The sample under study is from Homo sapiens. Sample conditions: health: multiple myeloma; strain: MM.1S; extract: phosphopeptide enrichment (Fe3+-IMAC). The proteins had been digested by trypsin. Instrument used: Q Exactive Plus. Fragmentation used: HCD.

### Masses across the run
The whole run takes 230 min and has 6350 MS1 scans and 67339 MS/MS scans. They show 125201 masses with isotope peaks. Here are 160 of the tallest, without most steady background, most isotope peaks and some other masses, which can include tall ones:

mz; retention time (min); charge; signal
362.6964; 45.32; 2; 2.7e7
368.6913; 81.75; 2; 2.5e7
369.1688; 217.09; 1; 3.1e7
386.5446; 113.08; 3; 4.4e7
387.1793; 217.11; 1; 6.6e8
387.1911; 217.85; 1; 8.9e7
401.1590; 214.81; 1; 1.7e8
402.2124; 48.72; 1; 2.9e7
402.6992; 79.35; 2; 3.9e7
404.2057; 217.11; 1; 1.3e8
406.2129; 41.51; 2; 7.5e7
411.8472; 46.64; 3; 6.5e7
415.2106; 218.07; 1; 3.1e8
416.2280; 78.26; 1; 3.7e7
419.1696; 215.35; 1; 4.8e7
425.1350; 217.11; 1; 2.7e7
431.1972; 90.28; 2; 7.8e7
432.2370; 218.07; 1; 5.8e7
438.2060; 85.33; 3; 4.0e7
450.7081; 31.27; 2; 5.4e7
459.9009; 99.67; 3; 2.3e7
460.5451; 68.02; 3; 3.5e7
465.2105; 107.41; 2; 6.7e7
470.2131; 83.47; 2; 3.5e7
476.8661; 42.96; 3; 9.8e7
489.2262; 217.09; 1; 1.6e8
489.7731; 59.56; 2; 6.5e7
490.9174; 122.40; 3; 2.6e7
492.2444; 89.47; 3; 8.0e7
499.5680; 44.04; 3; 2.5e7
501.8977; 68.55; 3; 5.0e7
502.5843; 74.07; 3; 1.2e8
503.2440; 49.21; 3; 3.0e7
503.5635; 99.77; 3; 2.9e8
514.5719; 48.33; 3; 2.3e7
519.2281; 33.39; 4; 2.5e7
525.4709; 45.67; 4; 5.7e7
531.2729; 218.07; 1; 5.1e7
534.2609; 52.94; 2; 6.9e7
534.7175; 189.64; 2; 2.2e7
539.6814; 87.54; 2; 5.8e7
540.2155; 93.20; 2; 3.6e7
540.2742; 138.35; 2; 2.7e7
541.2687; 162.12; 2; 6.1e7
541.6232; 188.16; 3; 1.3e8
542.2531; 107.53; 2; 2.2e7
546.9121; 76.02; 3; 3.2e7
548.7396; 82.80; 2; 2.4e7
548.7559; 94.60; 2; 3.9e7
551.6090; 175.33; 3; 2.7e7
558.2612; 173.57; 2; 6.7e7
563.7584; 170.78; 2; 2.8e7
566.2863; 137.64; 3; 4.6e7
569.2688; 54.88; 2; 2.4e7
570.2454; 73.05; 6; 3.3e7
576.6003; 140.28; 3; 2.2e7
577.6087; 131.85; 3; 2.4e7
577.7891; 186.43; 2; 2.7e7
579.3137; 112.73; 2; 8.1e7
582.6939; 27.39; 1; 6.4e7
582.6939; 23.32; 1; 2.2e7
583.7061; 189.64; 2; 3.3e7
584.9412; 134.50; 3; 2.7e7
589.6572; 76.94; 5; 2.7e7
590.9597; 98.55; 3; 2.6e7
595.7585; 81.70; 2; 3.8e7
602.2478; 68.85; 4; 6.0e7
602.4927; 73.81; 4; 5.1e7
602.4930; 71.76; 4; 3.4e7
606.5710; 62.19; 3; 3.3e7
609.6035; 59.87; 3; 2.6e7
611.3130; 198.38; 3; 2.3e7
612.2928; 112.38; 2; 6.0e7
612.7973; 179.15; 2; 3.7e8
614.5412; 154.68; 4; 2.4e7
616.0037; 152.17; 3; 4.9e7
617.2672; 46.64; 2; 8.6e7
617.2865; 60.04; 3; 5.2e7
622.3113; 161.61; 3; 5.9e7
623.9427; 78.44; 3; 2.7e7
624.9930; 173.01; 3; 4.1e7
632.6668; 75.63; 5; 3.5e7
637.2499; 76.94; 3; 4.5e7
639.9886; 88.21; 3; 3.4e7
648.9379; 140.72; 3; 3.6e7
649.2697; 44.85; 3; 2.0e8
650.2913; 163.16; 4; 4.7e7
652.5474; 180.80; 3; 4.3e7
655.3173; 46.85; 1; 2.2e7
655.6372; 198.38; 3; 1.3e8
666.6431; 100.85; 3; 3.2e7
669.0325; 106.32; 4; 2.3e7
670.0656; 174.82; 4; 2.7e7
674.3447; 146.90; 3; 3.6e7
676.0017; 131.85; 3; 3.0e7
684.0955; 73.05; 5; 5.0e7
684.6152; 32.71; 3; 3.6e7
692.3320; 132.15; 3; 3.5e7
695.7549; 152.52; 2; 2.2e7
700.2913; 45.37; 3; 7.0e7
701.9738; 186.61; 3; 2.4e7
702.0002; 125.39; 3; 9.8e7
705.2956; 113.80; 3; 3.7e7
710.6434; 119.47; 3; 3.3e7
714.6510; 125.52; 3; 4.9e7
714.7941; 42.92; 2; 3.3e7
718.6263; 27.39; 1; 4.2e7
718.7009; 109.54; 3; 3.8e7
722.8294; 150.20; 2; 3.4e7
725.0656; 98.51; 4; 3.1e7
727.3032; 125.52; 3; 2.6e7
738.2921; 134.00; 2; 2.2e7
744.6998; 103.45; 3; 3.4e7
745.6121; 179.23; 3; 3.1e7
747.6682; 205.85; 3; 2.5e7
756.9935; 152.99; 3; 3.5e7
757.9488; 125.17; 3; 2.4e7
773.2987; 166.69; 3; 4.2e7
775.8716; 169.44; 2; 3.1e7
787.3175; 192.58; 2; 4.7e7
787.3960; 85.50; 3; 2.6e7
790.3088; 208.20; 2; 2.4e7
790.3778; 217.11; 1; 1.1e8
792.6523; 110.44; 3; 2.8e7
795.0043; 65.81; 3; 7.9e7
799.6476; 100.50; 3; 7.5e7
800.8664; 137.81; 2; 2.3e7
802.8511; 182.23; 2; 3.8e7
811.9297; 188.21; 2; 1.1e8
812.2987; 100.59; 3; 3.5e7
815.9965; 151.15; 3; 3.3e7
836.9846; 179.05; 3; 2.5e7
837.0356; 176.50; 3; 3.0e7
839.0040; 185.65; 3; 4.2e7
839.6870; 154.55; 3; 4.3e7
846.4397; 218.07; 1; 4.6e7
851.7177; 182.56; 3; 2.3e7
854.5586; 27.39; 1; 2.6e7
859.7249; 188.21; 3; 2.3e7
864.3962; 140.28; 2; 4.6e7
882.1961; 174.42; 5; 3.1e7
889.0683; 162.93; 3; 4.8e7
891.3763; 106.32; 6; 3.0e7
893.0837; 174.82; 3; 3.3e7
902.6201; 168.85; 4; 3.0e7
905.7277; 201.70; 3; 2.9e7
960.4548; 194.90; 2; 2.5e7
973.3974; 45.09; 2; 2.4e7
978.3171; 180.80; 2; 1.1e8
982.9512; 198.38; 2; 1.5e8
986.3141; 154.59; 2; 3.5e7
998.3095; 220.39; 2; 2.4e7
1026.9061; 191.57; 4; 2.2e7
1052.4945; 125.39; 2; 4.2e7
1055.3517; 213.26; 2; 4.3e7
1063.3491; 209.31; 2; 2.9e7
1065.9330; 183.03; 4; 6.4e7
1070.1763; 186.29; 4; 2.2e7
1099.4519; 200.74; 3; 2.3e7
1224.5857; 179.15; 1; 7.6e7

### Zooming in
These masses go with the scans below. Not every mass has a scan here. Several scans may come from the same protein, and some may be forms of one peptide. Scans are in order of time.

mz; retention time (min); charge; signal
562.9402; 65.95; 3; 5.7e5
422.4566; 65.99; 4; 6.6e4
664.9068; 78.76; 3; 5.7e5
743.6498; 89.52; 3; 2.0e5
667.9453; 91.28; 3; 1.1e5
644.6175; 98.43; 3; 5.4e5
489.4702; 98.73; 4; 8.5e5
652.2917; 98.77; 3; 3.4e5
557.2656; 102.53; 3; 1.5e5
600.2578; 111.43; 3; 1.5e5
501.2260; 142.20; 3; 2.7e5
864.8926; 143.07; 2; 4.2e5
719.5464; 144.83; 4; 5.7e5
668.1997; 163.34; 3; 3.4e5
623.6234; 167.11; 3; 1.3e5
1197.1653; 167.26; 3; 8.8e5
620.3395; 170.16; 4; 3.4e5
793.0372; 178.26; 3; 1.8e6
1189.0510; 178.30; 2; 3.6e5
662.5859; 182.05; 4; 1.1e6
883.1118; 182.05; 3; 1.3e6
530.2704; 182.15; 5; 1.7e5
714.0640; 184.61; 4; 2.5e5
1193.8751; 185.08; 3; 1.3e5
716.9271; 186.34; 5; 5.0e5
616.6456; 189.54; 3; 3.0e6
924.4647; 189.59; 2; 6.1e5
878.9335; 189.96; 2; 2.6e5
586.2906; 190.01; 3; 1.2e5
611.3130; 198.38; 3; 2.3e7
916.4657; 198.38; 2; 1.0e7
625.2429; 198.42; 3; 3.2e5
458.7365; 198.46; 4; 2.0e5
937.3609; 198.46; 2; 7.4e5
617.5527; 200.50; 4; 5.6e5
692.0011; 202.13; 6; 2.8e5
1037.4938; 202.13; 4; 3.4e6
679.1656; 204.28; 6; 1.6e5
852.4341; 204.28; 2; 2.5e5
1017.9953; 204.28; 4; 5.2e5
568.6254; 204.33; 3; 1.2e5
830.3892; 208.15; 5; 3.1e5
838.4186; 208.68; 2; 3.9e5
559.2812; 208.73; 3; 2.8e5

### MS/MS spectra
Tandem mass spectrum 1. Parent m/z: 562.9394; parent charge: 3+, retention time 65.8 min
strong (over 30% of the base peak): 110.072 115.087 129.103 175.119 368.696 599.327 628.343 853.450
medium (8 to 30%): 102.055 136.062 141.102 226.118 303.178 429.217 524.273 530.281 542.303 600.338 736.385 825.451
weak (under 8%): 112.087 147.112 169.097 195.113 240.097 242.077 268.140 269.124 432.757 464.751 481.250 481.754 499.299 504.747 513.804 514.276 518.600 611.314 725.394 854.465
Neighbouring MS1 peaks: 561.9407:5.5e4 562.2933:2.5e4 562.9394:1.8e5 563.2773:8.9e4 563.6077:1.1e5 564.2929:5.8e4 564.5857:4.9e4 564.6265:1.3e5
ID: QRLTEPQHGLGS[Phospho]QR (0.99)
Identified fragments:
imm(E)	102.055
imm(H)	110.072
imm(R-NH3)	112.087
y1	175.119
PQ internal	226.118
b2-NH3	268.140
y2	303.178
y7-H3PO4²⁺	368.696
y4-H3PO4	429.217
y9-H3PO4²⁺	481.250
b4	499.299
b9²⁺	524.273
prec-H3PO4³⁺	530.281
y5-H3PO4	542.303
y6-H3PO4	599.327
b5-NH3	611.314
b5	628.343
b6	725.394
y7-H3PO4	736.385
b7	853.450

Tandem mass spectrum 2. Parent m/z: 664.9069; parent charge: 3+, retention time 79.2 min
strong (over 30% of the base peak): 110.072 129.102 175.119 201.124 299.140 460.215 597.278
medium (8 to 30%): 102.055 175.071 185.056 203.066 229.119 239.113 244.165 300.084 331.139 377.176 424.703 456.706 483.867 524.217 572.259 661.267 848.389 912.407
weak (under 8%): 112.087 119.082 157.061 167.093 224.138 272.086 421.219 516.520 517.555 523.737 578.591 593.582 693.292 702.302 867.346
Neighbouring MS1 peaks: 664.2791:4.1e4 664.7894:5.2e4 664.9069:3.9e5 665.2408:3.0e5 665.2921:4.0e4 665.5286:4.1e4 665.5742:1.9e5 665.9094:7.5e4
ID: DLTHSDSES[Phospho]S[Phospho]LHM[Oxidation]SDR (0.20); alternatively DLTHSDS[Phospho]ESS[Phospho]LHM[Oxidation]SDR (0.15); alternatively DLTHSDS[Phospho]ES[Phospho]SLHM[Oxidation]SDR (0.10); alternatively DLTHS[Phospho]DSES[Phospho]SLHM[Oxidation]SDR (0.10)
Identified fragments (top candidate):
imm(E)	102.055
imm(H)	110.072
imm(R-NH3)	112.087
y1	175.119
a2	201.124
b2	229.119
y5-CH4SO²⁺	299.140
y5²⁺	331.139
y3	377.176
y4-CH4SO	460.215
y4	524.217
y5	661.267
b8-H2O	867.346

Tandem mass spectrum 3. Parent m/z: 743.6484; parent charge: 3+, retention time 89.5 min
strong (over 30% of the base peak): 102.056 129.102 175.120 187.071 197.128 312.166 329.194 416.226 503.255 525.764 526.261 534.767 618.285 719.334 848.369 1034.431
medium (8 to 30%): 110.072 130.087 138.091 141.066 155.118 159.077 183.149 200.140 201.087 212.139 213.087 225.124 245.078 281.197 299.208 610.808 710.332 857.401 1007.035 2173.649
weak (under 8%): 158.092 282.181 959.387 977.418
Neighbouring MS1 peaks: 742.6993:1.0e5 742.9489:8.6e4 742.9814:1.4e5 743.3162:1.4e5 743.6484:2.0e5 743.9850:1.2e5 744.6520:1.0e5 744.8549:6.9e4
ID: KAVAEEDNGS[Phospho]IGEETDSSPGR as its M+1 isotope (0.85); alternatively KAVAEEDN[Deamidated]GS[Phospho]IGEETDSSPGR (0.10)
Identified fragments (top candidate):
imm(E)	102.056
y1-NH3	158.092
GE-CO internal	159.077
y1	175.120
GE internal	187.071
b2	200.140
AE internal	201.087
ED internal	245.078
b3-H2O	281.197
b3-NH3	282.181
b3	299.208
y3-NH3	312.166
y3	329.194
y4	416.226
y5	503.255
y6	618.285
y7	719.334
y8	848.369
b8	857.401
y9	977.418
y10	1034.431

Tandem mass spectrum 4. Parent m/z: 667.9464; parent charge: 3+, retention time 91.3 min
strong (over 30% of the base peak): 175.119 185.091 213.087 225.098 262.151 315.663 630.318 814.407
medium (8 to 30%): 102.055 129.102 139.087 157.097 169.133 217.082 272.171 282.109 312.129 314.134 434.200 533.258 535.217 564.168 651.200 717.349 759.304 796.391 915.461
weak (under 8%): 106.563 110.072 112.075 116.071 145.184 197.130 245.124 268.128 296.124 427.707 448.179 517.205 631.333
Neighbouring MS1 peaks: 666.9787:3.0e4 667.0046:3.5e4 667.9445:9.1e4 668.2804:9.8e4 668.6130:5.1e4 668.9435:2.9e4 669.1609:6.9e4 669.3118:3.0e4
ID: SHSPSS[Phospho]PDPDTPSPVGDSR (0.60); alternatively SHSPS[Phospho]SPDPDTPSPVGDSR (0.25); alternatively SHSPSSPDPDT[Phospho]PSPVGDSR (0.10)
Identified fragments (top candidate):
imm(H)	110.072
VG-CO internal	129.102
VG internal	157.097
PV-CO internal	169.133
y1	175.119
SP internal	185.091
PV internal	197.130
PD internal	213.087
DT internal	217.082
b2	225.098
y2-NH3	245.124
y2	262.151
PDT-H2O internal	296.124
b3	312.129
PDT internal	314.134
y6²⁺	315.663
y4	434.200
y5	533.258
PSS[Phospho]PD internal	564.168
y6	630.318
y7	717.349
y8-H2O	796.391
y8	814.407
y9	915.461

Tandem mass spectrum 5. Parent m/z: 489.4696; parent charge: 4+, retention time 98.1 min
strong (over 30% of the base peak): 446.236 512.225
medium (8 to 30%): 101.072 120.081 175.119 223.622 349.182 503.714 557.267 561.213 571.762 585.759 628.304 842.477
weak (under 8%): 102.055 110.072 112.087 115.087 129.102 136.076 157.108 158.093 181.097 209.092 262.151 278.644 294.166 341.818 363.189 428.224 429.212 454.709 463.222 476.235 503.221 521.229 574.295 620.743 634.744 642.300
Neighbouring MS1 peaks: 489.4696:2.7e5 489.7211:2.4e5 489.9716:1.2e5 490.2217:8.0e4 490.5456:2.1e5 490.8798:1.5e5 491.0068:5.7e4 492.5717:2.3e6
ID: RHS[Phospho]MREEDFIQPSSR (0.99)
Identified fragments:
imm(Q)	101.072
imm(E)	102.055
imm(H)	110.072
imm(R-NH3)	112.087
imm(F)	120.081
y1-H2O	157.108
y1-NH3	158.093
y1	175.119
y4²⁺	223.622
y2	262.151
y5-H2O²⁺	278.644
b2	294.166
y3	349.182
b3-H3PO4	363.189
y4-H2O	428.224
y4-NH3	429.212
y4	446.236
b7-H3PO4²⁺	454.709
b8-H3PO4²⁺	512.225
y5-NH3	557.267
b8²⁺	561.213
y5	574.295
b9-H3PO4²⁺	585.759
b9²⁺	634.744
b10-H3PO4²⁺	642.300

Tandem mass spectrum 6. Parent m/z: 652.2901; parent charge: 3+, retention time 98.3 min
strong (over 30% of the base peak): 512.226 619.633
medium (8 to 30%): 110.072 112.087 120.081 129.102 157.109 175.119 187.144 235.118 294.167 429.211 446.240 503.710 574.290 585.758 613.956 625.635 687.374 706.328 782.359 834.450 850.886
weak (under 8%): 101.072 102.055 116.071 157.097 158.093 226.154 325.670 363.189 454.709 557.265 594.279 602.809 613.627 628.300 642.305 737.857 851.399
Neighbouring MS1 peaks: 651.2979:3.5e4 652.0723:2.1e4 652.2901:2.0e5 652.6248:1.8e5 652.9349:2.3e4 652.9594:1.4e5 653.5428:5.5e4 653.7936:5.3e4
The same neutral mass as scan 5, at another charge and at about the same time. The peaks in common include scan 5's b2, y1, y4 and y5.
ID: RHS[Phospho]MREEDFIQPSSR (0.99)
Identified fragments:
imm(Q)	101.072
imm(E)	102.055
imm(H)	110.072
imm(R-NH3)	112.087
imm(F)	120.081
y1-H2O	157.109
y1-NH3	158.093
y1	175.119
b2	294.167
b5-H3PO4²⁺	325.670
b3-H3PO4	363.189
y4-NH3	429.211
y4	446.240
b7-H3PO4²⁺	454.709
b8-H3PO4²⁺	512.226
y5-NH3	557.265
y5	574.290
b9-H3PO4²⁺	585.758
prec-H3PO4³⁺	619.633
b10-H3PO4²⁺	642.305
y6	687.374
b11-H3PO4²⁺	706.328
y13-H3PO4²⁺	782.359
y7	834.450
y14-H3PO4²⁺	850.886

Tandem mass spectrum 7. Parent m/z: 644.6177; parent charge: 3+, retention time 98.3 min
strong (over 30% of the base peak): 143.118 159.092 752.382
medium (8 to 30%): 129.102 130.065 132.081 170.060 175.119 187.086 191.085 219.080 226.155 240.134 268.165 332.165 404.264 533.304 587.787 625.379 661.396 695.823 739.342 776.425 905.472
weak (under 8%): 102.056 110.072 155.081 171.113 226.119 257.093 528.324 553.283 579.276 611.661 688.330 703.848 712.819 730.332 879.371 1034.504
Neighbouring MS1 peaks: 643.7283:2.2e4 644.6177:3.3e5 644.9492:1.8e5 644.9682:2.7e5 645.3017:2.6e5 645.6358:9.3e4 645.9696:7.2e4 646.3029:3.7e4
ID: GLWSTDS[Phospho]AEEDKETKR (0.90)
Identified fragments:
imm(E)	102.056
a2	143.118
imm(W)	159.092
b2	171.113
y1	175.119
y3	404.264
y4	533.304
y9²⁺	553.283
y10-H3PO4²⁺	587.787
y5	661.396
y12-H3PO4²⁺	695.823
y13-H3PO4²⁺	739.342
y6	776.425
b15²⁺	879.371
y7	905.472
y8	1034.504

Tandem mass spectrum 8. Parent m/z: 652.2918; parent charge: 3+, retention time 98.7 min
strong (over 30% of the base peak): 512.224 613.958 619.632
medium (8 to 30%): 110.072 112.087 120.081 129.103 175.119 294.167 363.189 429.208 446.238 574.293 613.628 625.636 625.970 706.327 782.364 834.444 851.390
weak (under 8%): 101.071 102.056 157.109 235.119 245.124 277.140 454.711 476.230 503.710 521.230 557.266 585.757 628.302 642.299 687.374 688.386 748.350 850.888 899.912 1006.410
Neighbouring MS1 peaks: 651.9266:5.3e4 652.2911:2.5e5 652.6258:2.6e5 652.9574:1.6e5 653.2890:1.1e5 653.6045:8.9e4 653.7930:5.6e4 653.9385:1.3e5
Same neutral mass as scan 5, at another charge. Recurring here: that scan's b2, y1, y4 and y5.
ID: RHS[Phospho]MREEDFIQPSSR (0.99)
Identified fragments:
imm(Q)	101.071
imm(E)	102.056
imm(H)	110.072
imm(R-NH3)	112.087
imm(F)	120.081
y1-H2O	157.109
y1	175.119
y2-NH3	245.124
b2-NH3	277.140
b2	294.167
b3-H3PO4	363.189
y4-NH3	429.208
y4	446.238
b7-H3PO4²⁺	454.711
b7²⁺	503.710
b8-H3PO4²⁺	512.224
y5-NH3	557.266
y5	574.293
b9-H3PO4²⁺	585.757
prec-H3PO4³⁺	619.632
b10-H3PO4²⁺	642.299
y6	687.374
b11-H3PO4²⁺	706.327
y13-H3PO4²⁺	782.364
y7	834.444
y14-H3PO4²⁺	850.888
y14-H3PO4²⁺ 13C	851.390
b7	1006.410

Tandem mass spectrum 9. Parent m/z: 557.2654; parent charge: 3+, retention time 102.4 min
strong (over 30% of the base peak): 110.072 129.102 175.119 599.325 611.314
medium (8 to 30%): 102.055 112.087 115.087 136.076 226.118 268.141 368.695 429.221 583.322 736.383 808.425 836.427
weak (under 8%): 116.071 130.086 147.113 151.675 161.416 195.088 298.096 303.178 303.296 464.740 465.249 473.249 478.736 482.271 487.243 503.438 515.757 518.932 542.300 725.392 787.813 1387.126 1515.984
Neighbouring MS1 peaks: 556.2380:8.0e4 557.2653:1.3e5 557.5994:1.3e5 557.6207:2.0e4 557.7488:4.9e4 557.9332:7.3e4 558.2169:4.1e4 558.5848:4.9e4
Compared with scan 1, this peptide measures about 17.02 Da lighter. Shared peaks include scan 1's y1 and y2. Moved by the same mass, divided by the ion's charge: that scan's b4 to 482.271, b5 to 611.314, b7 to 836.427, b9²⁺ to 515.757.
ID: [Gln->pyro-Glu]-QRLTEPQHGLGS[Phospho]QR (0.99)
Identified fragments:
imm(E)	102.055
imm(H)	110.072
imm(R-NH3)	112.087
y1	175.119
HG internal	195.088
PQ internal	226.118
b2	268.141
y2	303.178
y7-H3PO4²⁺	368.695
y4-H3PO4	429.221
b4-NH3	465.249
b8-NH3²⁺	478.736
b4	482.271
b8²⁺	487.243
b9²⁺	515.757
y5-H3PO4	542.300
a5	583.322
y6-H3PO4	599.325
b5	611.314
y7-H3PO4	736.383
a7	808.425
b7	836.427

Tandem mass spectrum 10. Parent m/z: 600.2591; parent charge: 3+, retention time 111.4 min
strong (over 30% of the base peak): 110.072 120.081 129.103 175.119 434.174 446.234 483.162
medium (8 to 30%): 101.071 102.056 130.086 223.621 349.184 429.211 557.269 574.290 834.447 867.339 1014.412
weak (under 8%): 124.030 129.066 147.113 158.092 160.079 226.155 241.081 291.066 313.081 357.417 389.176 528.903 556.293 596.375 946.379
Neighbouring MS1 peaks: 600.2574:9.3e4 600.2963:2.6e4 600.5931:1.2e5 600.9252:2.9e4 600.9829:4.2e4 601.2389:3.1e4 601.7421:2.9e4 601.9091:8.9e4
Compared with scan 6, the neutral mass is about 156.09 Da lighter. Recurring here: scan 6's y1, y4, y5 and y7.
ID: HS[Phospho]MREEDFIQPSSR (0.90)
Identified fragments:
imm(Q)	101.071
imm(E)	102.056
imm(H)	110.072
imm(F)	120.081
y1-NH3	158.092
y1	175.119
y4²⁺	223.621
y3	349.184
y4-NH3	429.211
b7-H3PO4²⁺	434.174
y4	446.234
b7²⁺	483.162
y5-NH3	557.269
y5	574.290
y7	834.447
b7-H3PO4	867.339
b8-H3PO4	1014.412

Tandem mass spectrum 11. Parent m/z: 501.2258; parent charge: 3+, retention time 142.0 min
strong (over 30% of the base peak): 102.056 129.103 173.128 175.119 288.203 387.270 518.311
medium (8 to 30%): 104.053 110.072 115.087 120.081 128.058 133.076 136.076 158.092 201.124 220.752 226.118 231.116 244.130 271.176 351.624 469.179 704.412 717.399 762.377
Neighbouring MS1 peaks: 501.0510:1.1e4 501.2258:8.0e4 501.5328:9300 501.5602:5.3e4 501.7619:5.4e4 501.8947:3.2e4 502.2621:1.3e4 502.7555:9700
ID: KDSIS[Phospho]EDEMVLR (0.50); alternatively KDS[Phospho]ISEDEMVLR (0.45)
Identified fragments (top candidate):
imm(E)	102.056
imm(M)	104.053
y1-NH3	158.092
SI-CO internal	173.128
y1	175.119
SI internal	201.124
b2-H2O	226.118
MV internal	231.116
b2	244.130
y2-NH3	271.176
y2	288.203
y3	387.270
y4	518.311
y6	762.377

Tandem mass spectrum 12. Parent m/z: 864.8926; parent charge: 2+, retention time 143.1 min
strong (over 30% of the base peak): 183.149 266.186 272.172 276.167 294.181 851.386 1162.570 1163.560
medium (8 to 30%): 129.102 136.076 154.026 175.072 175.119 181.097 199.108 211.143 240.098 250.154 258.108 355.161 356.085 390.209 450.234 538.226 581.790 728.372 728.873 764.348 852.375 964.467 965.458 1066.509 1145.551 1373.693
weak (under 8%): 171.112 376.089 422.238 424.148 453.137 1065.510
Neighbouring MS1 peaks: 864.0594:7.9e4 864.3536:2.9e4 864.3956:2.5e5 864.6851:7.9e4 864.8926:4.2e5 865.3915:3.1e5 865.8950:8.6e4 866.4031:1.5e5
ID: SST[Phospho]PLPTISSSAENTR as its M+1 isotope (0.80)
Identified fragments:
b2	175.072
y1	175.119
b3-H3PO4	258.108
y2	276.167
b4-H3PO4	355.161
b3	356.085
y3	390.209
b4	453.137
y11²⁺	581.790
y14-H3PO4²⁺	728.372
y14-H3PO4²⁺ 13C	728.873
y7	764.348
y8	851.386
y9	964.467
y10	1065.510
y10 13C	1066.509
y11-NH3	1145.551
y11	1162.570

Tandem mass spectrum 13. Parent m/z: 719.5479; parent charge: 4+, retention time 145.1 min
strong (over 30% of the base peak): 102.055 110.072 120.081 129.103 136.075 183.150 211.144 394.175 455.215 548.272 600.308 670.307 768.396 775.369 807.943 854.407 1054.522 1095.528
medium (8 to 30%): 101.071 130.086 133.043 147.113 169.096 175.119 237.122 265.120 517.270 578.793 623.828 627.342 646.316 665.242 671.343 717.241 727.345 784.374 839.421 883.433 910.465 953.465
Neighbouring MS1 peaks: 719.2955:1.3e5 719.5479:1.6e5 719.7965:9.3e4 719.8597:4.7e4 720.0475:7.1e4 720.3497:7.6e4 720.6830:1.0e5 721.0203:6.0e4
ID: TYS[Phospho]DTDSC[Carbamidomethyl]SDIPLEDPDRPVHC[Carbamidomethyl]SK as its M+1 isotope (0.35); alternatively TYSDTDSC[Carbamidomethyl]S[Phospho]DIPLEDPDRPVHC[Carbamidomethyl]SK as its M+1 isotope (0.20); alternatively TYSDT[Phospho]DSC[Carbamidomethyl]SDIPLEDPDRPVHC[Carbamidomethyl]SK as its M+1 isotope (0.15); alternatively TYSDTDS[Phospho]C[Carbamidomethyl]SDIPLEDPDRPVHC[Carbamidomethyl]SK as its M+1 isotope (0.15)
Identified fragments (top candidate):
imm(E)	102.055
imm(H)	110.072
y1-H2O	129.103
y1-NH3	130.086
imm(C(cam))	133.043
imm(Y)	136.075
y1	147.113
a2	237.122
b2	265.120
y3	394.175
PLED internal	455.215
y9²⁺	548.272
b6-H3PO4	665.242
y11²⁺	670.307
y6	727.345
y13²⁺	775.369
y9	1095.528

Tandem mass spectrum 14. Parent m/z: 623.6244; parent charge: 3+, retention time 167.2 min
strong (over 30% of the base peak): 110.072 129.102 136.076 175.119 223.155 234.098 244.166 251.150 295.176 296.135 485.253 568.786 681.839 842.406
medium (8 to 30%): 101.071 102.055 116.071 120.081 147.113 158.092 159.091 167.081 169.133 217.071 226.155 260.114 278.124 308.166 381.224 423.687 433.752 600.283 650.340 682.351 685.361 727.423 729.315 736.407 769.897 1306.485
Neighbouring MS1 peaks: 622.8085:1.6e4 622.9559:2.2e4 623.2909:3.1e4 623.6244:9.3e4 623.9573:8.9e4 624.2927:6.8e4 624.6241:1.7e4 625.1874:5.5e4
ID: GTHLPES[Phospho]PKLEDFYR (0.99)
Identified fragments:
imm(E)	102.055
imm(H)	110.072
imm(F)	120.081
imm(Y)	136.076
y1-NH3	158.092
y1	175.119
HL-CO internal	223.155
PK internal	226.155
HL internal	251.150
b3-H2O	278.124
b3	296.135
y3	485.253
y9-H3PO4²⁺	568.786
y4	600.283
y11-H3PO4²⁺	681.839
y5	729.315
y6	842.406

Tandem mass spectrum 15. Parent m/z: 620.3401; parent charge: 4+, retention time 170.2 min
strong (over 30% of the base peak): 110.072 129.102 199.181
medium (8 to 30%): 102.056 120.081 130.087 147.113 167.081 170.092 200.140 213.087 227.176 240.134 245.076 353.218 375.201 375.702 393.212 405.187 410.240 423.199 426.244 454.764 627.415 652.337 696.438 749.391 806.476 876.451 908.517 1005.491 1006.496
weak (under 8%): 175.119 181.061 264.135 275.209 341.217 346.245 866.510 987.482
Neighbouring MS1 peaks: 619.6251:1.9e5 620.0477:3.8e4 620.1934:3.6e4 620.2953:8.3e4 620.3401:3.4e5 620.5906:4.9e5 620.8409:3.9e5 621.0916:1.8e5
ID: LIEGVHPGSLVEKLPDS[Phospho]PALAKK (0.90)
Identified fragments:
imm(E)	102.056
imm(H)	110.072
y1-H2O	129.102
y1-NH3	130.087
y1	147.113
a2	199.181
b2	227.176
y2	275.209
y3	346.245
PALA internal	353.218
EGVH internal	423.199
y9-H3PO4²⁺	454.764
y6	627.415
y7-H3PO4	696.438
y17-H3PO4²⁺	866.510
y9-H3PO4	908.517
y9	1006.496

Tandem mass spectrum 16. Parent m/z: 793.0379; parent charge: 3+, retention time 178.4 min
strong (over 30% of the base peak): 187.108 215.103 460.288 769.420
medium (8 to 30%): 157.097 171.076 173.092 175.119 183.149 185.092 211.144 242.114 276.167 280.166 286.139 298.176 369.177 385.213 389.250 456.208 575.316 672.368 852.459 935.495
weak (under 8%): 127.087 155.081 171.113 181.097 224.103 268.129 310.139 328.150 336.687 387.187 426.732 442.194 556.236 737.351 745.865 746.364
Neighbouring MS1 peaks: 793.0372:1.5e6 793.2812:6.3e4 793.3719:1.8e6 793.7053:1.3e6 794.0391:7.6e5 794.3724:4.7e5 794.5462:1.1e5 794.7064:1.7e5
ID: DVATSPISPTENNTT[Phospho]PPDALTR (0.90)
Identified fragments:
AT-H2O internal	155.081
SP-CO internal	157.097
VA internal	171.113
AT internal	173.092
y1	175.119
PI-CO internal	183.149
SP internal	185.092
a2	187.108
PI internal	211.144
b2	215.103
b3-H2O	268.129
y2	276.167
SPI-H2O internal	280.166
b3	286.139
SPI internal	298.176
PPD internal	310.139
PTE internal	328.150
y6²⁺	336.687
b4-H2O	369.177
y7²⁺	385.213
b4	387.187
y3	389.250
y8-H3PO4²⁺	426.732
PTEN internal	442.194
b5-H2O	456.208
y4	460.288
PTENN internal	556.236
y5	575.316
y6	672.368
y7	769.420
y8-H3PO4	852.459

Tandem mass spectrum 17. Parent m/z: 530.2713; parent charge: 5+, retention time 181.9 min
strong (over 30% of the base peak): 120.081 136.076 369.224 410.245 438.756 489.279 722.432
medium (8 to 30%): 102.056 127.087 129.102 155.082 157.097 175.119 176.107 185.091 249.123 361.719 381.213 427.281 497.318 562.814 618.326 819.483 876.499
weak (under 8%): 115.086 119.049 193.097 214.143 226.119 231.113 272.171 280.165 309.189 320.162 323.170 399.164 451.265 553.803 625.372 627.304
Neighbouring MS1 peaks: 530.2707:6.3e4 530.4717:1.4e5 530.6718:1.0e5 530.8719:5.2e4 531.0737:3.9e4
ID: SPLT[Phospho]PEKEVGYLEFTGPPQKPPR (0.75); alternatively S[Phospho]PLTPEKEVGYLEFTGPPQKPPR (0.20)
Identified fragments (top candidate):
imm(E)	102.056
imm(F)	120.081
GP-CO internal	127.087
imm(Y)	136.076
GP internal	155.082
a2	157.097
y1	175.119
b2	185.091
PQ internal	226.119
FT-H2O internal	231.113
FT internal	249.123
y2	272.171
b3-H2O	280.165
VGY internal	320.162
PPQ internal	323.170
y6²⁺	361.719
y3	369.224
b4-H3PO4	381.213
y7²⁺	410.245
y8²⁺	438.756
PPQK internal	451.265
y9²⁺	489.279
y4	497.318
y10-H2O²⁺	553.803
y10²⁺	562.814
y11-H2O²⁺	618.326
y5	625.372
y6	722.432
y7	819.483
y8	876.499

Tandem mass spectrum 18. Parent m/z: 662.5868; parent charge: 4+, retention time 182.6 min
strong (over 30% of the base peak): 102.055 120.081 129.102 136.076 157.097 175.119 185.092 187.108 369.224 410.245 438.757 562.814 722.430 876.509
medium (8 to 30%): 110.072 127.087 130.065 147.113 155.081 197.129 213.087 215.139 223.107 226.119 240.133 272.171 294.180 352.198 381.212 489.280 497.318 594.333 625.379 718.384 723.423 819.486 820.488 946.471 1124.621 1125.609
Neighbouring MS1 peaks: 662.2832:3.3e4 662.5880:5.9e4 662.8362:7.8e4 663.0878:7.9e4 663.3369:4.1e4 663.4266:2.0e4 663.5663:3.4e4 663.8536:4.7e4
ID: SPLT[Phospho]PEKEVGYLEFTGPPQKPPR (0.90)
Identified fragments:
imm(E)	102.055
imm(F)	120.081
GP-CO internal	127.087
imm(Y)	136.076
GP internal	155.081
a2	157.097
y1	175.119
b2	185.092
PQ internal	226.119
y2	272.171
y3-NH3	352.198
y3	369.224
b4-H3PO4	381.212
y7²⁺	410.245
y8²⁺	438.757
y9²⁺	489.280
y4	497.318
y10²⁺	562.814
y5	625.379
y6	722.430
y7	819.486
y8	876.509
y10	1124.621

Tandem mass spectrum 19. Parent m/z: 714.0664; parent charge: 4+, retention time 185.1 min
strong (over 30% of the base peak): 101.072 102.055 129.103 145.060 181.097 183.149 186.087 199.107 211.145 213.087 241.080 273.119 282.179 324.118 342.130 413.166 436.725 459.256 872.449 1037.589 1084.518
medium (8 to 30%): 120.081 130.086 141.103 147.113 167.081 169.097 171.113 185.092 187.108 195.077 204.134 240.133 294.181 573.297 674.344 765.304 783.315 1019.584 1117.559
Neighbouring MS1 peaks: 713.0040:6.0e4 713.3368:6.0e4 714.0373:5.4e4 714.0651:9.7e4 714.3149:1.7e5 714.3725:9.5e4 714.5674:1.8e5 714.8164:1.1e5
ID: EEGSLS[Phospho]DTEADAVSGQLPDPTTNPSAGK (0.30); alternatively EEGS[Phospho]LSDTEADAVSGQLPDPTTNPSAGK (0.25); alternatively EEGSLSDTEADAVS[Phospho]GQLPDPTTNPSAGK (0.20); alternatively EEGSLSDT[Phospho]EADAVSGQLPDPTTNPSAGK (0.10)
Identified fragments (top candidate):
imm(Q)	101.072
a1	102.055
y1-H2O	129.103
y1-NH3	130.086
y1	147.113
y2-NH3	187.108
y2	204.134
b2-H2O	241.080
SGQ internal	273.119
y9²⁺	436.725
y5	459.256
y6	573.297
y7	674.344
y9	872.449
y11	1084.518

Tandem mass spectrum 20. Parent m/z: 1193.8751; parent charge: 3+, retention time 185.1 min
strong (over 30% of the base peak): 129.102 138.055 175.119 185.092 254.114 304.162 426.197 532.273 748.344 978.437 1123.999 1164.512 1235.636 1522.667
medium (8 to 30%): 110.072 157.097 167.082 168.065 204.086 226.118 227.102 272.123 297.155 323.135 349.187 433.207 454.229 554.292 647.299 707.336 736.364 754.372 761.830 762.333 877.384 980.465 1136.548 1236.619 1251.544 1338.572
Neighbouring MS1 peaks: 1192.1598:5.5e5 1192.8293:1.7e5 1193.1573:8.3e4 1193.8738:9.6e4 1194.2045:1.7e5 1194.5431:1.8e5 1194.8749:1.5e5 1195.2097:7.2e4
ID: EAKPGAAEPEVGVPSSLS[Phospho]PSSPSSSWTETDVEER (0.45); alternatively EAKPGAAEPEVGVPSSLSPSS[Phospho]PSSSWTETDVEER (0.25); alternatively EAKPGAAEPEVGVPS[Phospho]SLSPSSPSSSWTETDVEER (0.10); alternatively EAKPGAAEPEVGVPSS[Phospho]LSPSSPSSSWTETDVEER (0.10)
Identified fragments (top candidate):
VG-CO internal	129.102
VG internal	157.097
PS-H2O internal	167.082
y1	175.119
PS internal	185.092
PGA internal	226.118
EP internal	227.102
AAE-H2O internal	254.114
AAE internal	272.123
PGAA internal	297.155
y2	304.162
PGAAE internal	426.197
y3	433.207
y4	532.273
b6	554.292
y5	647.299
b8-H2O	736.364
y6	748.344
b8	754.372
y13²⁺	761.830
y13²⁺ 13C	762.333
y7	877.384
y8	978.437
b10	980.465
y21-H3PO4²⁺	1123.999
b12	1136.548
y9	1164.512
b13	1235.636
y10	1251.544
y11	1338.572
y13	1522.667

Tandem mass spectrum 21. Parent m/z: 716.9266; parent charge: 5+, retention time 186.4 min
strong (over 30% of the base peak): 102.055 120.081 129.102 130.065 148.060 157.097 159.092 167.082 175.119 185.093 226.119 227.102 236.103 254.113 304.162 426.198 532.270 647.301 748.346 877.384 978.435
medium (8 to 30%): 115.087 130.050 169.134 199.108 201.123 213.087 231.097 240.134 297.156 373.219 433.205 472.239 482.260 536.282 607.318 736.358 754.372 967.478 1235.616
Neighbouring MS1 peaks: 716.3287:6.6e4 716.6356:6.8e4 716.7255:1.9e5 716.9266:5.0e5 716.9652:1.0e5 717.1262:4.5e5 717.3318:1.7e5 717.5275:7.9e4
ID: EAKPGAAEPEVGVPSSLS[Phospho]PSSPSSSWTETDVEER as its M+1 isotope (0.35); alternatively EAKPGAAEPEVGVPSSLSPSS[Phospho]PSSSWTETDVEER as its M+1 isotope (0.20); alternatively EAKPGAAEPEVGVPS[Phospho]SLSPSSPSSSWTETDVEER as its M+1 isotope (0.10); alternatively EAKPGAAEPEVGVPSS[Phospho]LSPSSPSSSWTETDVEER as its M+1 isotope (0.10)
Identified fragments (top candidate):
a1	102.055
VG-CO internal	129.102
VG internal	157.097
imm(W)	159.092
PS-H2O internal	167.082
y1	175.119
PS internal	185.093
EP-CO internal	199.108
SL internal	201.123
TE-H2O internal	213.087
PGA internal	226.119
EP internal	227.102
TE internal	231.097
PGAA internal	297.156
y2	304.162
PGAAE internal	426.198
y3	433.205
PEVGV internal	482.260
y4	532.270
b6-H2O	536.282
b7-H2O	607.318
y5	647.301
b8-H2O	736.358
y6	748.346
b8	754.372
y7	877.384
y8	978.435
b13	1235.616

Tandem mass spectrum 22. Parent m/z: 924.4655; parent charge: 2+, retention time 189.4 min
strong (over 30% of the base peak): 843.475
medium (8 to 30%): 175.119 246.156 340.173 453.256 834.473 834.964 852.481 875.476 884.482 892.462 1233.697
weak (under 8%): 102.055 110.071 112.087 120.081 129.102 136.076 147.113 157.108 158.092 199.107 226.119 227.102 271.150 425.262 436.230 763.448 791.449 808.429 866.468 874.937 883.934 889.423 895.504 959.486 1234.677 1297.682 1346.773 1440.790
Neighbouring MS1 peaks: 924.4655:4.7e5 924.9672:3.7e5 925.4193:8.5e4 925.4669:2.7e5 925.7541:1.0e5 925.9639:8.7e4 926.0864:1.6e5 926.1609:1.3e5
ID: RNS[Phospho]LPQIPM[Oxidation]LNLEAR (0.90)
Identified fragments:
imm(E)	102.055
imm(R-NH3)	112.087
y1-H2O	157.108
y1-NH3	158.092
y1	175.119
y2	246.156
b2	271.150
b3-H3PO4	340.173
b4-H3PO4	453.256
b7-H3PO4	791.449
prec-H3PO4²⁺	875.476
b7	889.423
prec-CH4SO²⁺	892.462
y8	959.486
y11-CH4SO	1233.697
y11	1297.682
y12-CH4SO	1346.773

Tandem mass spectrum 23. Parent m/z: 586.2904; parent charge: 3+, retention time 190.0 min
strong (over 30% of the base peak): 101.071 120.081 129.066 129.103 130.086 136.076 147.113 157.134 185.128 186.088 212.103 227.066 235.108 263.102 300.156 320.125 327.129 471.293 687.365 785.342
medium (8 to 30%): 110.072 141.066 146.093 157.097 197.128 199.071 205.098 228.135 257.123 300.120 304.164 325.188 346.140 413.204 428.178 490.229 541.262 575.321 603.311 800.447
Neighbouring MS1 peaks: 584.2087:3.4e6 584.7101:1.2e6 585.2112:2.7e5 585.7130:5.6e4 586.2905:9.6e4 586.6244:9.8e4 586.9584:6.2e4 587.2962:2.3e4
ID: LADFGVAGQLTDT[Phospho]QIK (0.90)
Identified fragments:
imm(Q)	101.071
imm(F)	120.081
AG internal	129.066
y1-H2O	129.103
y1-NH3	130.086
y1	147.113
GV internal	157.097
a2	157.134
b2	185.128
GQ internal	186.088
FG internal	205.098
GVA internal	228.135
DF-CO internal	235.108
AGQ internal	257.123
DF internal	263.102
b3	300.156
FGV internal	304.164
DFG internal	320.125
y4-H3PO4	471.293
a6	575.321
b6	603.311
y6-H3PO4	687.365
y6	785.342
y7-H3PO4	800.447

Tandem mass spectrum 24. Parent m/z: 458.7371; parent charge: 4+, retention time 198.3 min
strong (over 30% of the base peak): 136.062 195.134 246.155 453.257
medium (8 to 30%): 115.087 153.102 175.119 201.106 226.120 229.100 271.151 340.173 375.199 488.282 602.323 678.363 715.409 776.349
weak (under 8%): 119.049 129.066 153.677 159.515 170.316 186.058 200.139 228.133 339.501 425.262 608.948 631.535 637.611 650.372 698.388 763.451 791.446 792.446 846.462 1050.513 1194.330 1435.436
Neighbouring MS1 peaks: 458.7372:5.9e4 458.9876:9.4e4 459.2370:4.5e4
Relative to scan 22, this peptide measures about 16.00 Da lighter. The peaks in common include scan 22's b2, y1 and y2.
ID: RNS[Phospho]LPQIPMLNLEAR (0.99)
Identified fragments:
y1	175.119
LN-CO internal	200.139
PM-CO internal	201.106
PQ internal	226.120
LN internal	228.133
PM internal	229.100
y2	246.155
b2	271.151
b3-H3PO4	340.173
y3	375.199
b4-H3PO4	453.257
y4	488.282
y5	602.323
b6-H3PO4	678.363
y6-NH3	698.388
y6	715.409
b6	776.349
b7-H3PO4	791.446

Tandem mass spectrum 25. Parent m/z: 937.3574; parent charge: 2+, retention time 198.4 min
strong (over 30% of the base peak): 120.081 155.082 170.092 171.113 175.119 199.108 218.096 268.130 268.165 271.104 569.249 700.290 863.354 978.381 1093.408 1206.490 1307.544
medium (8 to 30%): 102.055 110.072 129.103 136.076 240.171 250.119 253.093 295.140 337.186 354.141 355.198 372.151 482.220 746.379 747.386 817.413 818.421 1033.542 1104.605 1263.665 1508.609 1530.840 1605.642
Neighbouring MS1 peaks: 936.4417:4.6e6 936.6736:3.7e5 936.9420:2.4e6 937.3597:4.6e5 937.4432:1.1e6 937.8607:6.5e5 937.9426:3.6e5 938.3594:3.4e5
ID: TPS[Phospho]SNTLDDYMSC[Carbamidomethyl]FR (0.90)
Identified fragments:
imm(F)	120.081
imm(Y)	136.076
a2	171.113
y1	175.119
b2	199.108
b3-H3PO4	268.130
y3	482.220
y4	569.249
y5	700.290
y6	863.354
y7	978.381
y8	1093.408
y9	1206.490
y10	1307.544
y12	1508.609

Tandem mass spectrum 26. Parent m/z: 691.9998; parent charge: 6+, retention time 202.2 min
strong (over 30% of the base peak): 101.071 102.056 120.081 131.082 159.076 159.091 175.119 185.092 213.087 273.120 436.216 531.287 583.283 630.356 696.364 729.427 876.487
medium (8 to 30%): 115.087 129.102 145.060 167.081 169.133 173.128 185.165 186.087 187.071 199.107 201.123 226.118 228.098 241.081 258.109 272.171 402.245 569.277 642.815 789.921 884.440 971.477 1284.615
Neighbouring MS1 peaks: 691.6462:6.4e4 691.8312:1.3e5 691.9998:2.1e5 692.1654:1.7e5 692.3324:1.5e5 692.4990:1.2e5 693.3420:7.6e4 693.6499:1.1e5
ID: EEGSLS[Phospho]DTEADAVSGQLPDPTTNPSAGKDGPSLLVVEQVR as its M+1 isotope (0.20); alternatively EEGS[Phospho]LSDTEADAVSGQLPDPTTNPSAGKDGPSLLVVEQVR as its M+1 isotope (0.15); alternatively EEGSLSDTEADAVS[Phospho]GQLPDPTTNPSAGKDGPSLLVVEQVR as its M+1 isotope (0.10); alternatively EEGSLSDT[Phospho]EADAVSGQLPDPTTNPSAGKDGPSLLVVEQVR as its M+1 isotope (0.05)
Identified fragments (top candidate):
imm(Q)	101.071
a1	102.056
y1	175.119
b2-H2O	241.081
ADA internal	258.109
SGQ internal	273.120
y3	402.245
y4	531.287
y5	630.356
y6	729.427
y17²⁺	876.487

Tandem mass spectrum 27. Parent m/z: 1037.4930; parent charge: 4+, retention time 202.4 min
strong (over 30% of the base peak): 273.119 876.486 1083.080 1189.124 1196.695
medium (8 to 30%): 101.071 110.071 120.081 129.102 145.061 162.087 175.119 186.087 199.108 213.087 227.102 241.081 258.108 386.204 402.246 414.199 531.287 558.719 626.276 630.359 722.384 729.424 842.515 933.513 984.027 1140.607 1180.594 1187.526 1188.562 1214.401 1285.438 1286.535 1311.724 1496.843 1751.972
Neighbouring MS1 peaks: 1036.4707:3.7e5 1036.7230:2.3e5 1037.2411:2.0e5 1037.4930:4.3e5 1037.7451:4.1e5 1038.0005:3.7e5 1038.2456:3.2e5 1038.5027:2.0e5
ID: EEGSLS[Phospho]DTEADAVSGQLPDPTTNPSAGKDGPSLLVVEQVR as its M+1 isotope (0.40); alternatively EEGS[Phospho]LSDTEADAVSGQLPDPTTNPSAGKDGPSLLVVEQVR as its M+1 isotope (0.35); alternatively EEGSLSDT[Phospho]EADAVSGQLPDPTTNPSAGKDGPSLLVVEQVR as its M+1 isotope (0.15)
Identified fragments (top candidate):
imm(Q)	101.071
GS internal	145.061
y1	175.119
GQ internal	186.087
PT internal	199.108
PD internal	213.087
b2-H2O	241.081
EQ internal	258.108
SGQ internal	273.119
SGQL internal	386.204
y3	402.246
PTTN internal	414.199
y4	531.287
PDPTTN internal	626.276
y5	630.359
y21³⁺	722.384
y6	729.424
y7	842.515
y17²⁺	876.486
y18²⁺	933.513
y19²⁺	984.027
y21²⁺	1083.080
y22²⁺	1140.607
y23-NH3²⁺	1180.594
y23²⁺	1189.124
y11	1196.695
b11	1214.401
b12	1285.438
b13-H3PO4	1286.535
y12	1311.724
y14	1496.843
y17	1751.972

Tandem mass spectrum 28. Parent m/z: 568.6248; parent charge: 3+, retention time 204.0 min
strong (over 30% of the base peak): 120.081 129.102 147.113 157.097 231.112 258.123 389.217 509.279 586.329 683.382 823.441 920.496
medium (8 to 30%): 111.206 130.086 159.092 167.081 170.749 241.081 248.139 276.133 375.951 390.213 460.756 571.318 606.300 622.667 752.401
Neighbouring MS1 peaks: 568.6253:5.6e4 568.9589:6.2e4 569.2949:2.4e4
ID: QFLISPPAS[Phospho]PPVGWK (0.99)
Identified fragments:
imm(F)	120.081
y1-H2O	129.102
y1-NH3	130.086
y1	147.113
VG internal	157.097
imm(W)	159.092
a2	248.139
b2-H2O	258.123
b2	276.133
b3	389.217
y3	390.213
y9-H3PO4²⁺	460.756
y10-H3PO4²⁺	509.279
b5-H2O	571.318
y5	586.329
y6	683.382
y7-H3PO4	752.401
y8-H3PO4	823.441
y9-H3PO4	920.496

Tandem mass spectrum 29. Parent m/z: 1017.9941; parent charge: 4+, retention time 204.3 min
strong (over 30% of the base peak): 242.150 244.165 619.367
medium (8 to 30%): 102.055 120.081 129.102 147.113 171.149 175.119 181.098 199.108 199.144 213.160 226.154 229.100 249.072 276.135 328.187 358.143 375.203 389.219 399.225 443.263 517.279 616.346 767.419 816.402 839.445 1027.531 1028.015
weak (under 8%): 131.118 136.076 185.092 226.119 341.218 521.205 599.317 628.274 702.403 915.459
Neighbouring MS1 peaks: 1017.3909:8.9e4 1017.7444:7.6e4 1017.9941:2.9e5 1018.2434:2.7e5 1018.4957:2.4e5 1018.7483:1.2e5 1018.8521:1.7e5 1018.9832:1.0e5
ID: LQFQVPEGLC[Carbamidomethyl]ASSPTLTSPMEYPSPVNSLHT[Phospho]PPLHR as its M+1 isotope (0.70); alternatively LQFQVPEGLC[Carbamidomethyl]ASSPTLTSPMEYPS[Phospho]PVNSLHTPPLHR as its M+1 isotope (0.10); alternatively LQFQVPEGLC[Carbamidomethyl]ASSPTLTSPMEYPSPVNS[Phospho]LHTPPLHR as its M+1 isotope (0.05)
Identified fragments (top candidate):
imm(E)	102.055
imm(F)	120.081
imm(Y)	136.076
y1	175.119
PT-H2O internal	181.098
SP internal	185.092
PT internal	199.108
PM internal	229.100
b2	242.150
QF internal	276.135
PME internal	358.143
FQV internal	375.203
b3	389.219
SPTL internal	399.225
b4	517.279
PMEY internal	521.205
b5-NH3	599.317
b5	616.346
y5	619.367
PEGLC[Carbamidomethyl]A internal	628.274
y6-H3PO4	702.403
y14-H3PO4²⁺	767.419
y14²⁺	816.402

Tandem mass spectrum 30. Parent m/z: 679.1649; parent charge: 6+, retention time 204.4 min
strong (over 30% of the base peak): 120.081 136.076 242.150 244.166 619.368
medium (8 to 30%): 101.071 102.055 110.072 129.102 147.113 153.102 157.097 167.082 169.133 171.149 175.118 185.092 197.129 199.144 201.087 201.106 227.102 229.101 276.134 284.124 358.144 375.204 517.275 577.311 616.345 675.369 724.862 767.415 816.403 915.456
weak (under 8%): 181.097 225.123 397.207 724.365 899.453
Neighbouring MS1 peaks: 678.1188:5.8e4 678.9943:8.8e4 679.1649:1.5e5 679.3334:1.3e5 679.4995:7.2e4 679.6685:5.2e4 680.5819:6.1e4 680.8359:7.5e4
ID: LQFQVPEGLC[Carbamidomethyl]ASSPTLTSPMEYPSPVNSLHT[Phospho]PPLHR as its M+2 isotope (0.45); alternatively LQFQVPEGLC[Carbamidomethyl]ASSPTLTSPMEYPSPVNS[Phospho]LHTPPLHR as its M+2 isotope (0.45)
Identified fragments (top candidate):
imm(Q)	101.071
imm(E)	102.055
imm(H)	110.072
imm(F)	120.081
imm(Y)	136.076
SP-CO internal	157.097
SP-H2O internal	167.082
VP-CO internal	169.133
y1	175.118
SP internal	185.092
VP internal	197.129
PM-CO internal	201.106
b2-NH3	225.123
PE internal	227.102
PM internal	229.101
b2	242.150
QF internal	276.134
PEG internal	284.124
PME internal	358.144
FQV internal	375.204
PEGL internal	397.207
b4	517.275
y10-H3PO4²⁺	577.311
b5	616.345
y5	619.368
y12-H3PO4²⁺	675.369
y12²⁺	724.365
y12²⁺ 13C	724.862
y14-H3PO4²⁺	767.415
y14²⁺	816.403
b8	899.453

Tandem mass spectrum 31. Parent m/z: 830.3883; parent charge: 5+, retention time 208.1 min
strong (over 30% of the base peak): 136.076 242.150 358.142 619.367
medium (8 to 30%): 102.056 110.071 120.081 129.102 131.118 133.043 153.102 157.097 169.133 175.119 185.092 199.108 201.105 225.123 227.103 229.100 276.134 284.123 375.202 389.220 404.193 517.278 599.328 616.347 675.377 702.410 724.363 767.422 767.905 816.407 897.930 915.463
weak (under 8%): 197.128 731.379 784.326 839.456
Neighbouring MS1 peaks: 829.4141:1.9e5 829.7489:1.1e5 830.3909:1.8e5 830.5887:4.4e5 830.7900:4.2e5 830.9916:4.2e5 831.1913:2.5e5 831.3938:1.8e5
ID: LQFQVPEGLC[Carbamidomethyl]ASSPTLTS[Phospho]PMEYPSPVNSLHT[Phospho]PPLHR (0.35); alternatively LQFQVPEGLC[Carbamidomethyl]ASS[Phospho]PTLTSPMEYPSPVNSLHT[Phospho]PPLHR (0.35); alternatively LQFQVPEGLC[Carbamidomethyl]AS[Phospho]SPTLTSPMEYPSPVNSLHT[Phospho]PPLHR (0.10)
Identified fragments (top candidate):
imm(E)	102.056
imm(H)	110.071
imm(F)	120.081
imm(C(cam))	133.043
imm(Y)	136.076
SP-CO internal	157.097
VP-CO internal	169.133
y1	175.119
SP internal	185.092
VP internal	197.128
PT internal	199.108
PM-CO internal	201.105
b2-NH3	225.123
PE internal	227.103
PM internal	229.100
b2	242.150
QF internal	276.134
PEG internal	284.123
PME internal	358.142
FQV internal	375.202
b3	389.220
QFQ internal	404.193
b4	517.278
b5	616.347
y5	619.367
y12-H3PO4²⁺	675.377
y6-H3PO4	702.410
y12²⁺	724.363
y14-H3PO4²⁺	767.422
y14²⁺	816.407
y7-H3PO4	839.456
y15²⁺	897.930

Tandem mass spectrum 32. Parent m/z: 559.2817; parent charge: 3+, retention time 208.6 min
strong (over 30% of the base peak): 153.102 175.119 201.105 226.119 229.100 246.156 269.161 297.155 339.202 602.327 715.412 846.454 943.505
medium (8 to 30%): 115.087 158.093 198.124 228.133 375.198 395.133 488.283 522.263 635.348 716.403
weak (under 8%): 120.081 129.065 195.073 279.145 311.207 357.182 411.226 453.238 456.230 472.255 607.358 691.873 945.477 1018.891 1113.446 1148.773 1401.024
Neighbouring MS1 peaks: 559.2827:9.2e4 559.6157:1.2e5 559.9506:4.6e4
Against scan 24, the neutral mass is about 156.10 Da lighter. Recurring here: scan 24's y1, y2, y3, y4, y5 and y6.
ID: NS[Phospho]LPQIPMLNLEAR (0.98)
Identified fragments:
y1-NH3	158.093
y1	175.119
PQ-CO internal	198.124
PM-CO internal	201.105
PQ internal	226.119
LN internal	228.133
PM internal	229.100
y2	246.156
b3-H3PO4	297.155
LPQ internal	339.202
y3	375.198
b3	395.133
PMLN internal	456.230
y8²⁺	472.255
y4	488.283
b5-H3PO4	522.263
y5	602.327
b6-H3PO4	635.348
y6	715.412
y7	846.454
y8	943.505

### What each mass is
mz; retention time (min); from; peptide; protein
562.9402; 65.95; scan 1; QRLTEPQHGLGS[Phospho]QR; STIM1
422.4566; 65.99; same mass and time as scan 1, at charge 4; QRLTEPQHGLGS[Phospho]QR; STIM1
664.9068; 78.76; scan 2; DLTHSDSES[Phospho]S[Phospho]LHM[Oxidation]SDR (only a guess); STIM1, if the peptide is right
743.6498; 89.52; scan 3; KAVAEEDNGS[Phospho]IGEETDSSPGR as its M+1 isotope; STIM1
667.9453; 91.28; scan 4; SHSPSS[Phospho]PDPDTPSPVGDSR (site uncertain); STIM1
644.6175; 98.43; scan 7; GLWSTDS[Phospho]AEEDKETKR; MPHOSPH8
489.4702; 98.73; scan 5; RHS[Phospho]MREEDFIQPSSR; PTK2B
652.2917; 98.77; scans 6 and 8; RHS[Phospho]MREEDFIQPSSR; PTK2B
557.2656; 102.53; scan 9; [Gln->pyro-Glu]-QRLTEPQHGLGS[Phospho]QR; STIM1
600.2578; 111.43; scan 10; HS[Phospho]MREEDFIQPSSR; PTK2B
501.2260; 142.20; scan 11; KDSIS[Phospho]EDEMVLR (site uncertain); WDTC1
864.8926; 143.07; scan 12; SST[Phospho]PLPTISSSAENTR as its M+1 isotope (uncertain); TMPO, if the peptide is right
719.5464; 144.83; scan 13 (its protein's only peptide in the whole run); TYS[Phospho]DTDSC[Carbamidomethyl]SDIPLEDPDRPVHC[Carbamidomethyl]SK as its M+1 isotope (site uncertain); PLEKHA3 (rests on one peptide)
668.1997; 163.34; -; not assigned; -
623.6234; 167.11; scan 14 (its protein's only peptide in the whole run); GTHLPES[Phospho]PKLEDFYR; BRPF3 (rests on one peptide)
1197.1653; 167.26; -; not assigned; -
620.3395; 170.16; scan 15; LIEGVHPGSLVEKLPDS[Phospho]PALAKK; STIM1
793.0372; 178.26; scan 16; DVATSPISPTENNTT[Phospho]PPDALTR; PAK1
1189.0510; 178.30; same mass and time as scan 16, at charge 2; DVATSPISPTENNTT[Phospho]PPDALTR; PAK1
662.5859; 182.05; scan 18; SPLT[Phospho]PEKEVGYLEFTGPPQKPPR; PTK2B
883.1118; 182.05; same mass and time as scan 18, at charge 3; SPLT[Phospho]PEKEVGYLEFTGPPQKPPR; PTK2B
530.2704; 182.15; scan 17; SPLT[Phospho]PEKEVGYLEFTGPPQKPPR (site uncertain); PTK2B
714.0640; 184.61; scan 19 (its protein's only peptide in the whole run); EEGSLS[Phospho]DTEADAVSGQLPDPTTNPSAGK (site uncertain); LRRC47 (rests on one peptide)
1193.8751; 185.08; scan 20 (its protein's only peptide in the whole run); EAKPGAAEPEVGVPSSLS[Phospho]PSSPSSSWTETDVEER (site uncertain); PDE12 (rests on one peptide)
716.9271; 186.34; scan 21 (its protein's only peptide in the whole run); EAKPGAAEPEVGVPSSLS[Phospho]PSSPSSSWTETDVEER as its M+1 isotope (only a guess); PDE12, if the peptide is right (rests on one peptide)
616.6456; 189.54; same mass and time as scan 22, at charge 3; RNS[Phospho]LPQIPM[Oxidation]LNLEAR; PTK2B
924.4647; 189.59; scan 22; RNS[Phospho]LPQIPM[Oxidation]LNLEAR; PTK2B
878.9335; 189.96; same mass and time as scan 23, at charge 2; LADFGVAGQLTDT[Phospho]QIK; STK26 (or a close relative)
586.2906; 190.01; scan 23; LADFGVAGQLTDT[Phospho]QIK; STK26 (or a close relative)
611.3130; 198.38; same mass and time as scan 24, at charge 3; RNS[Phospho]LPQIPMLNLEAR; PTK2B
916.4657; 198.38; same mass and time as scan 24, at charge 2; RNS[Phospho]LPQIPMLNLEAR; PTK2B
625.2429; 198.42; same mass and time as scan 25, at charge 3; TPS[Phospho]SNTLDDYMSC[Carbamidomethyl]FR; TTK
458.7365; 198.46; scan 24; RNS[Phospho]LPQIPMLNLEAR; PTK2B
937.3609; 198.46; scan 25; TPS[Phospho]SNTLDDYMSC[Carbamidomethyl]FR; TTK
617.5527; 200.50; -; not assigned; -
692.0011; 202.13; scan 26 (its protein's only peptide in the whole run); EEGSLS[Phospho]DTEADAVSGQLPDPTTNPSAGKDGPSLLVVEQVR as its M+1 isotope (only a guess); LRRC47, if the peptide is right (rests on one peptide)
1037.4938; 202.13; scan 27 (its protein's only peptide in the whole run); EEGSLS[Phospho]DTEADAVSGQLPDPTTNPSAGKDGPSLLVVEQVR as its M+1 isotope (site uncertain); LRRC47 (rests on one peptide)
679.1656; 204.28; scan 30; LQFQVPEGLC[Carbamidomethyl]ASSPTLTSPMEYPSPVNSLHT[Phospho]PPLHR as its M+2 isotope (site uncertain); PTK2B
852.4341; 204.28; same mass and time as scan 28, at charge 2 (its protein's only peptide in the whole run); QFLISPPAS[Phospho]PPVGWK; RCAN1 (or a close relative) (rests on one peptide)
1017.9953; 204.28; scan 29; LQFQVPEGLC[Carbamidomethyl]ASSPTLTSPMEYPSPVNSLHT[Phospho]PPLHR as its M+1 isotope (site uncertain); PTK2B
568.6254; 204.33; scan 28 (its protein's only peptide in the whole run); QFLISPPAS[Phospho]PPVGWK; RCAN1 (or a close relative) (rests on one peptide)
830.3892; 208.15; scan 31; LQFQVPEGLC[Carbamidomethyl]ASSPTLTS[Phospho]PMEYPSPVNSLHT[Phospho]PPLHR (only a guess); PTK2B, if the peptide is right
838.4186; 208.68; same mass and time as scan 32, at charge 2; NS[Phospho]LPQIPMLNLEAR; PTK2B
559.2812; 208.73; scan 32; NS[Phospho]LPQIPMLNLEAR; PTK2B

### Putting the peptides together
- Scans 1, 3, 4, 9 and 15: 4 peptides of Stromal interaction molecule 1 (STIM1, Q13586). These scans cover residues 501-514, 559-581, 616-634 and 651-671 of its 685 residues. Scan 2 may belong here too.
- Scans 5, 6, 8, 10, 17, 18, 22, 24, 29, 30 and 32: 6 peptides of Protein-tyrosine kinase 2-beta (PTK2B, Q14289). These scans cover residues 373-387, 735-770, 776-790 and 839-861 of its 1009 residues. Scan 31 may belong here too.
- Scans 19 and 27: 2 peptides of Leucine-rich repeat-containing protein 47 (LRRC47, Q8N1G4). These scans cover residues 515-554 of its 583 residues. Scan 26 may belong here too.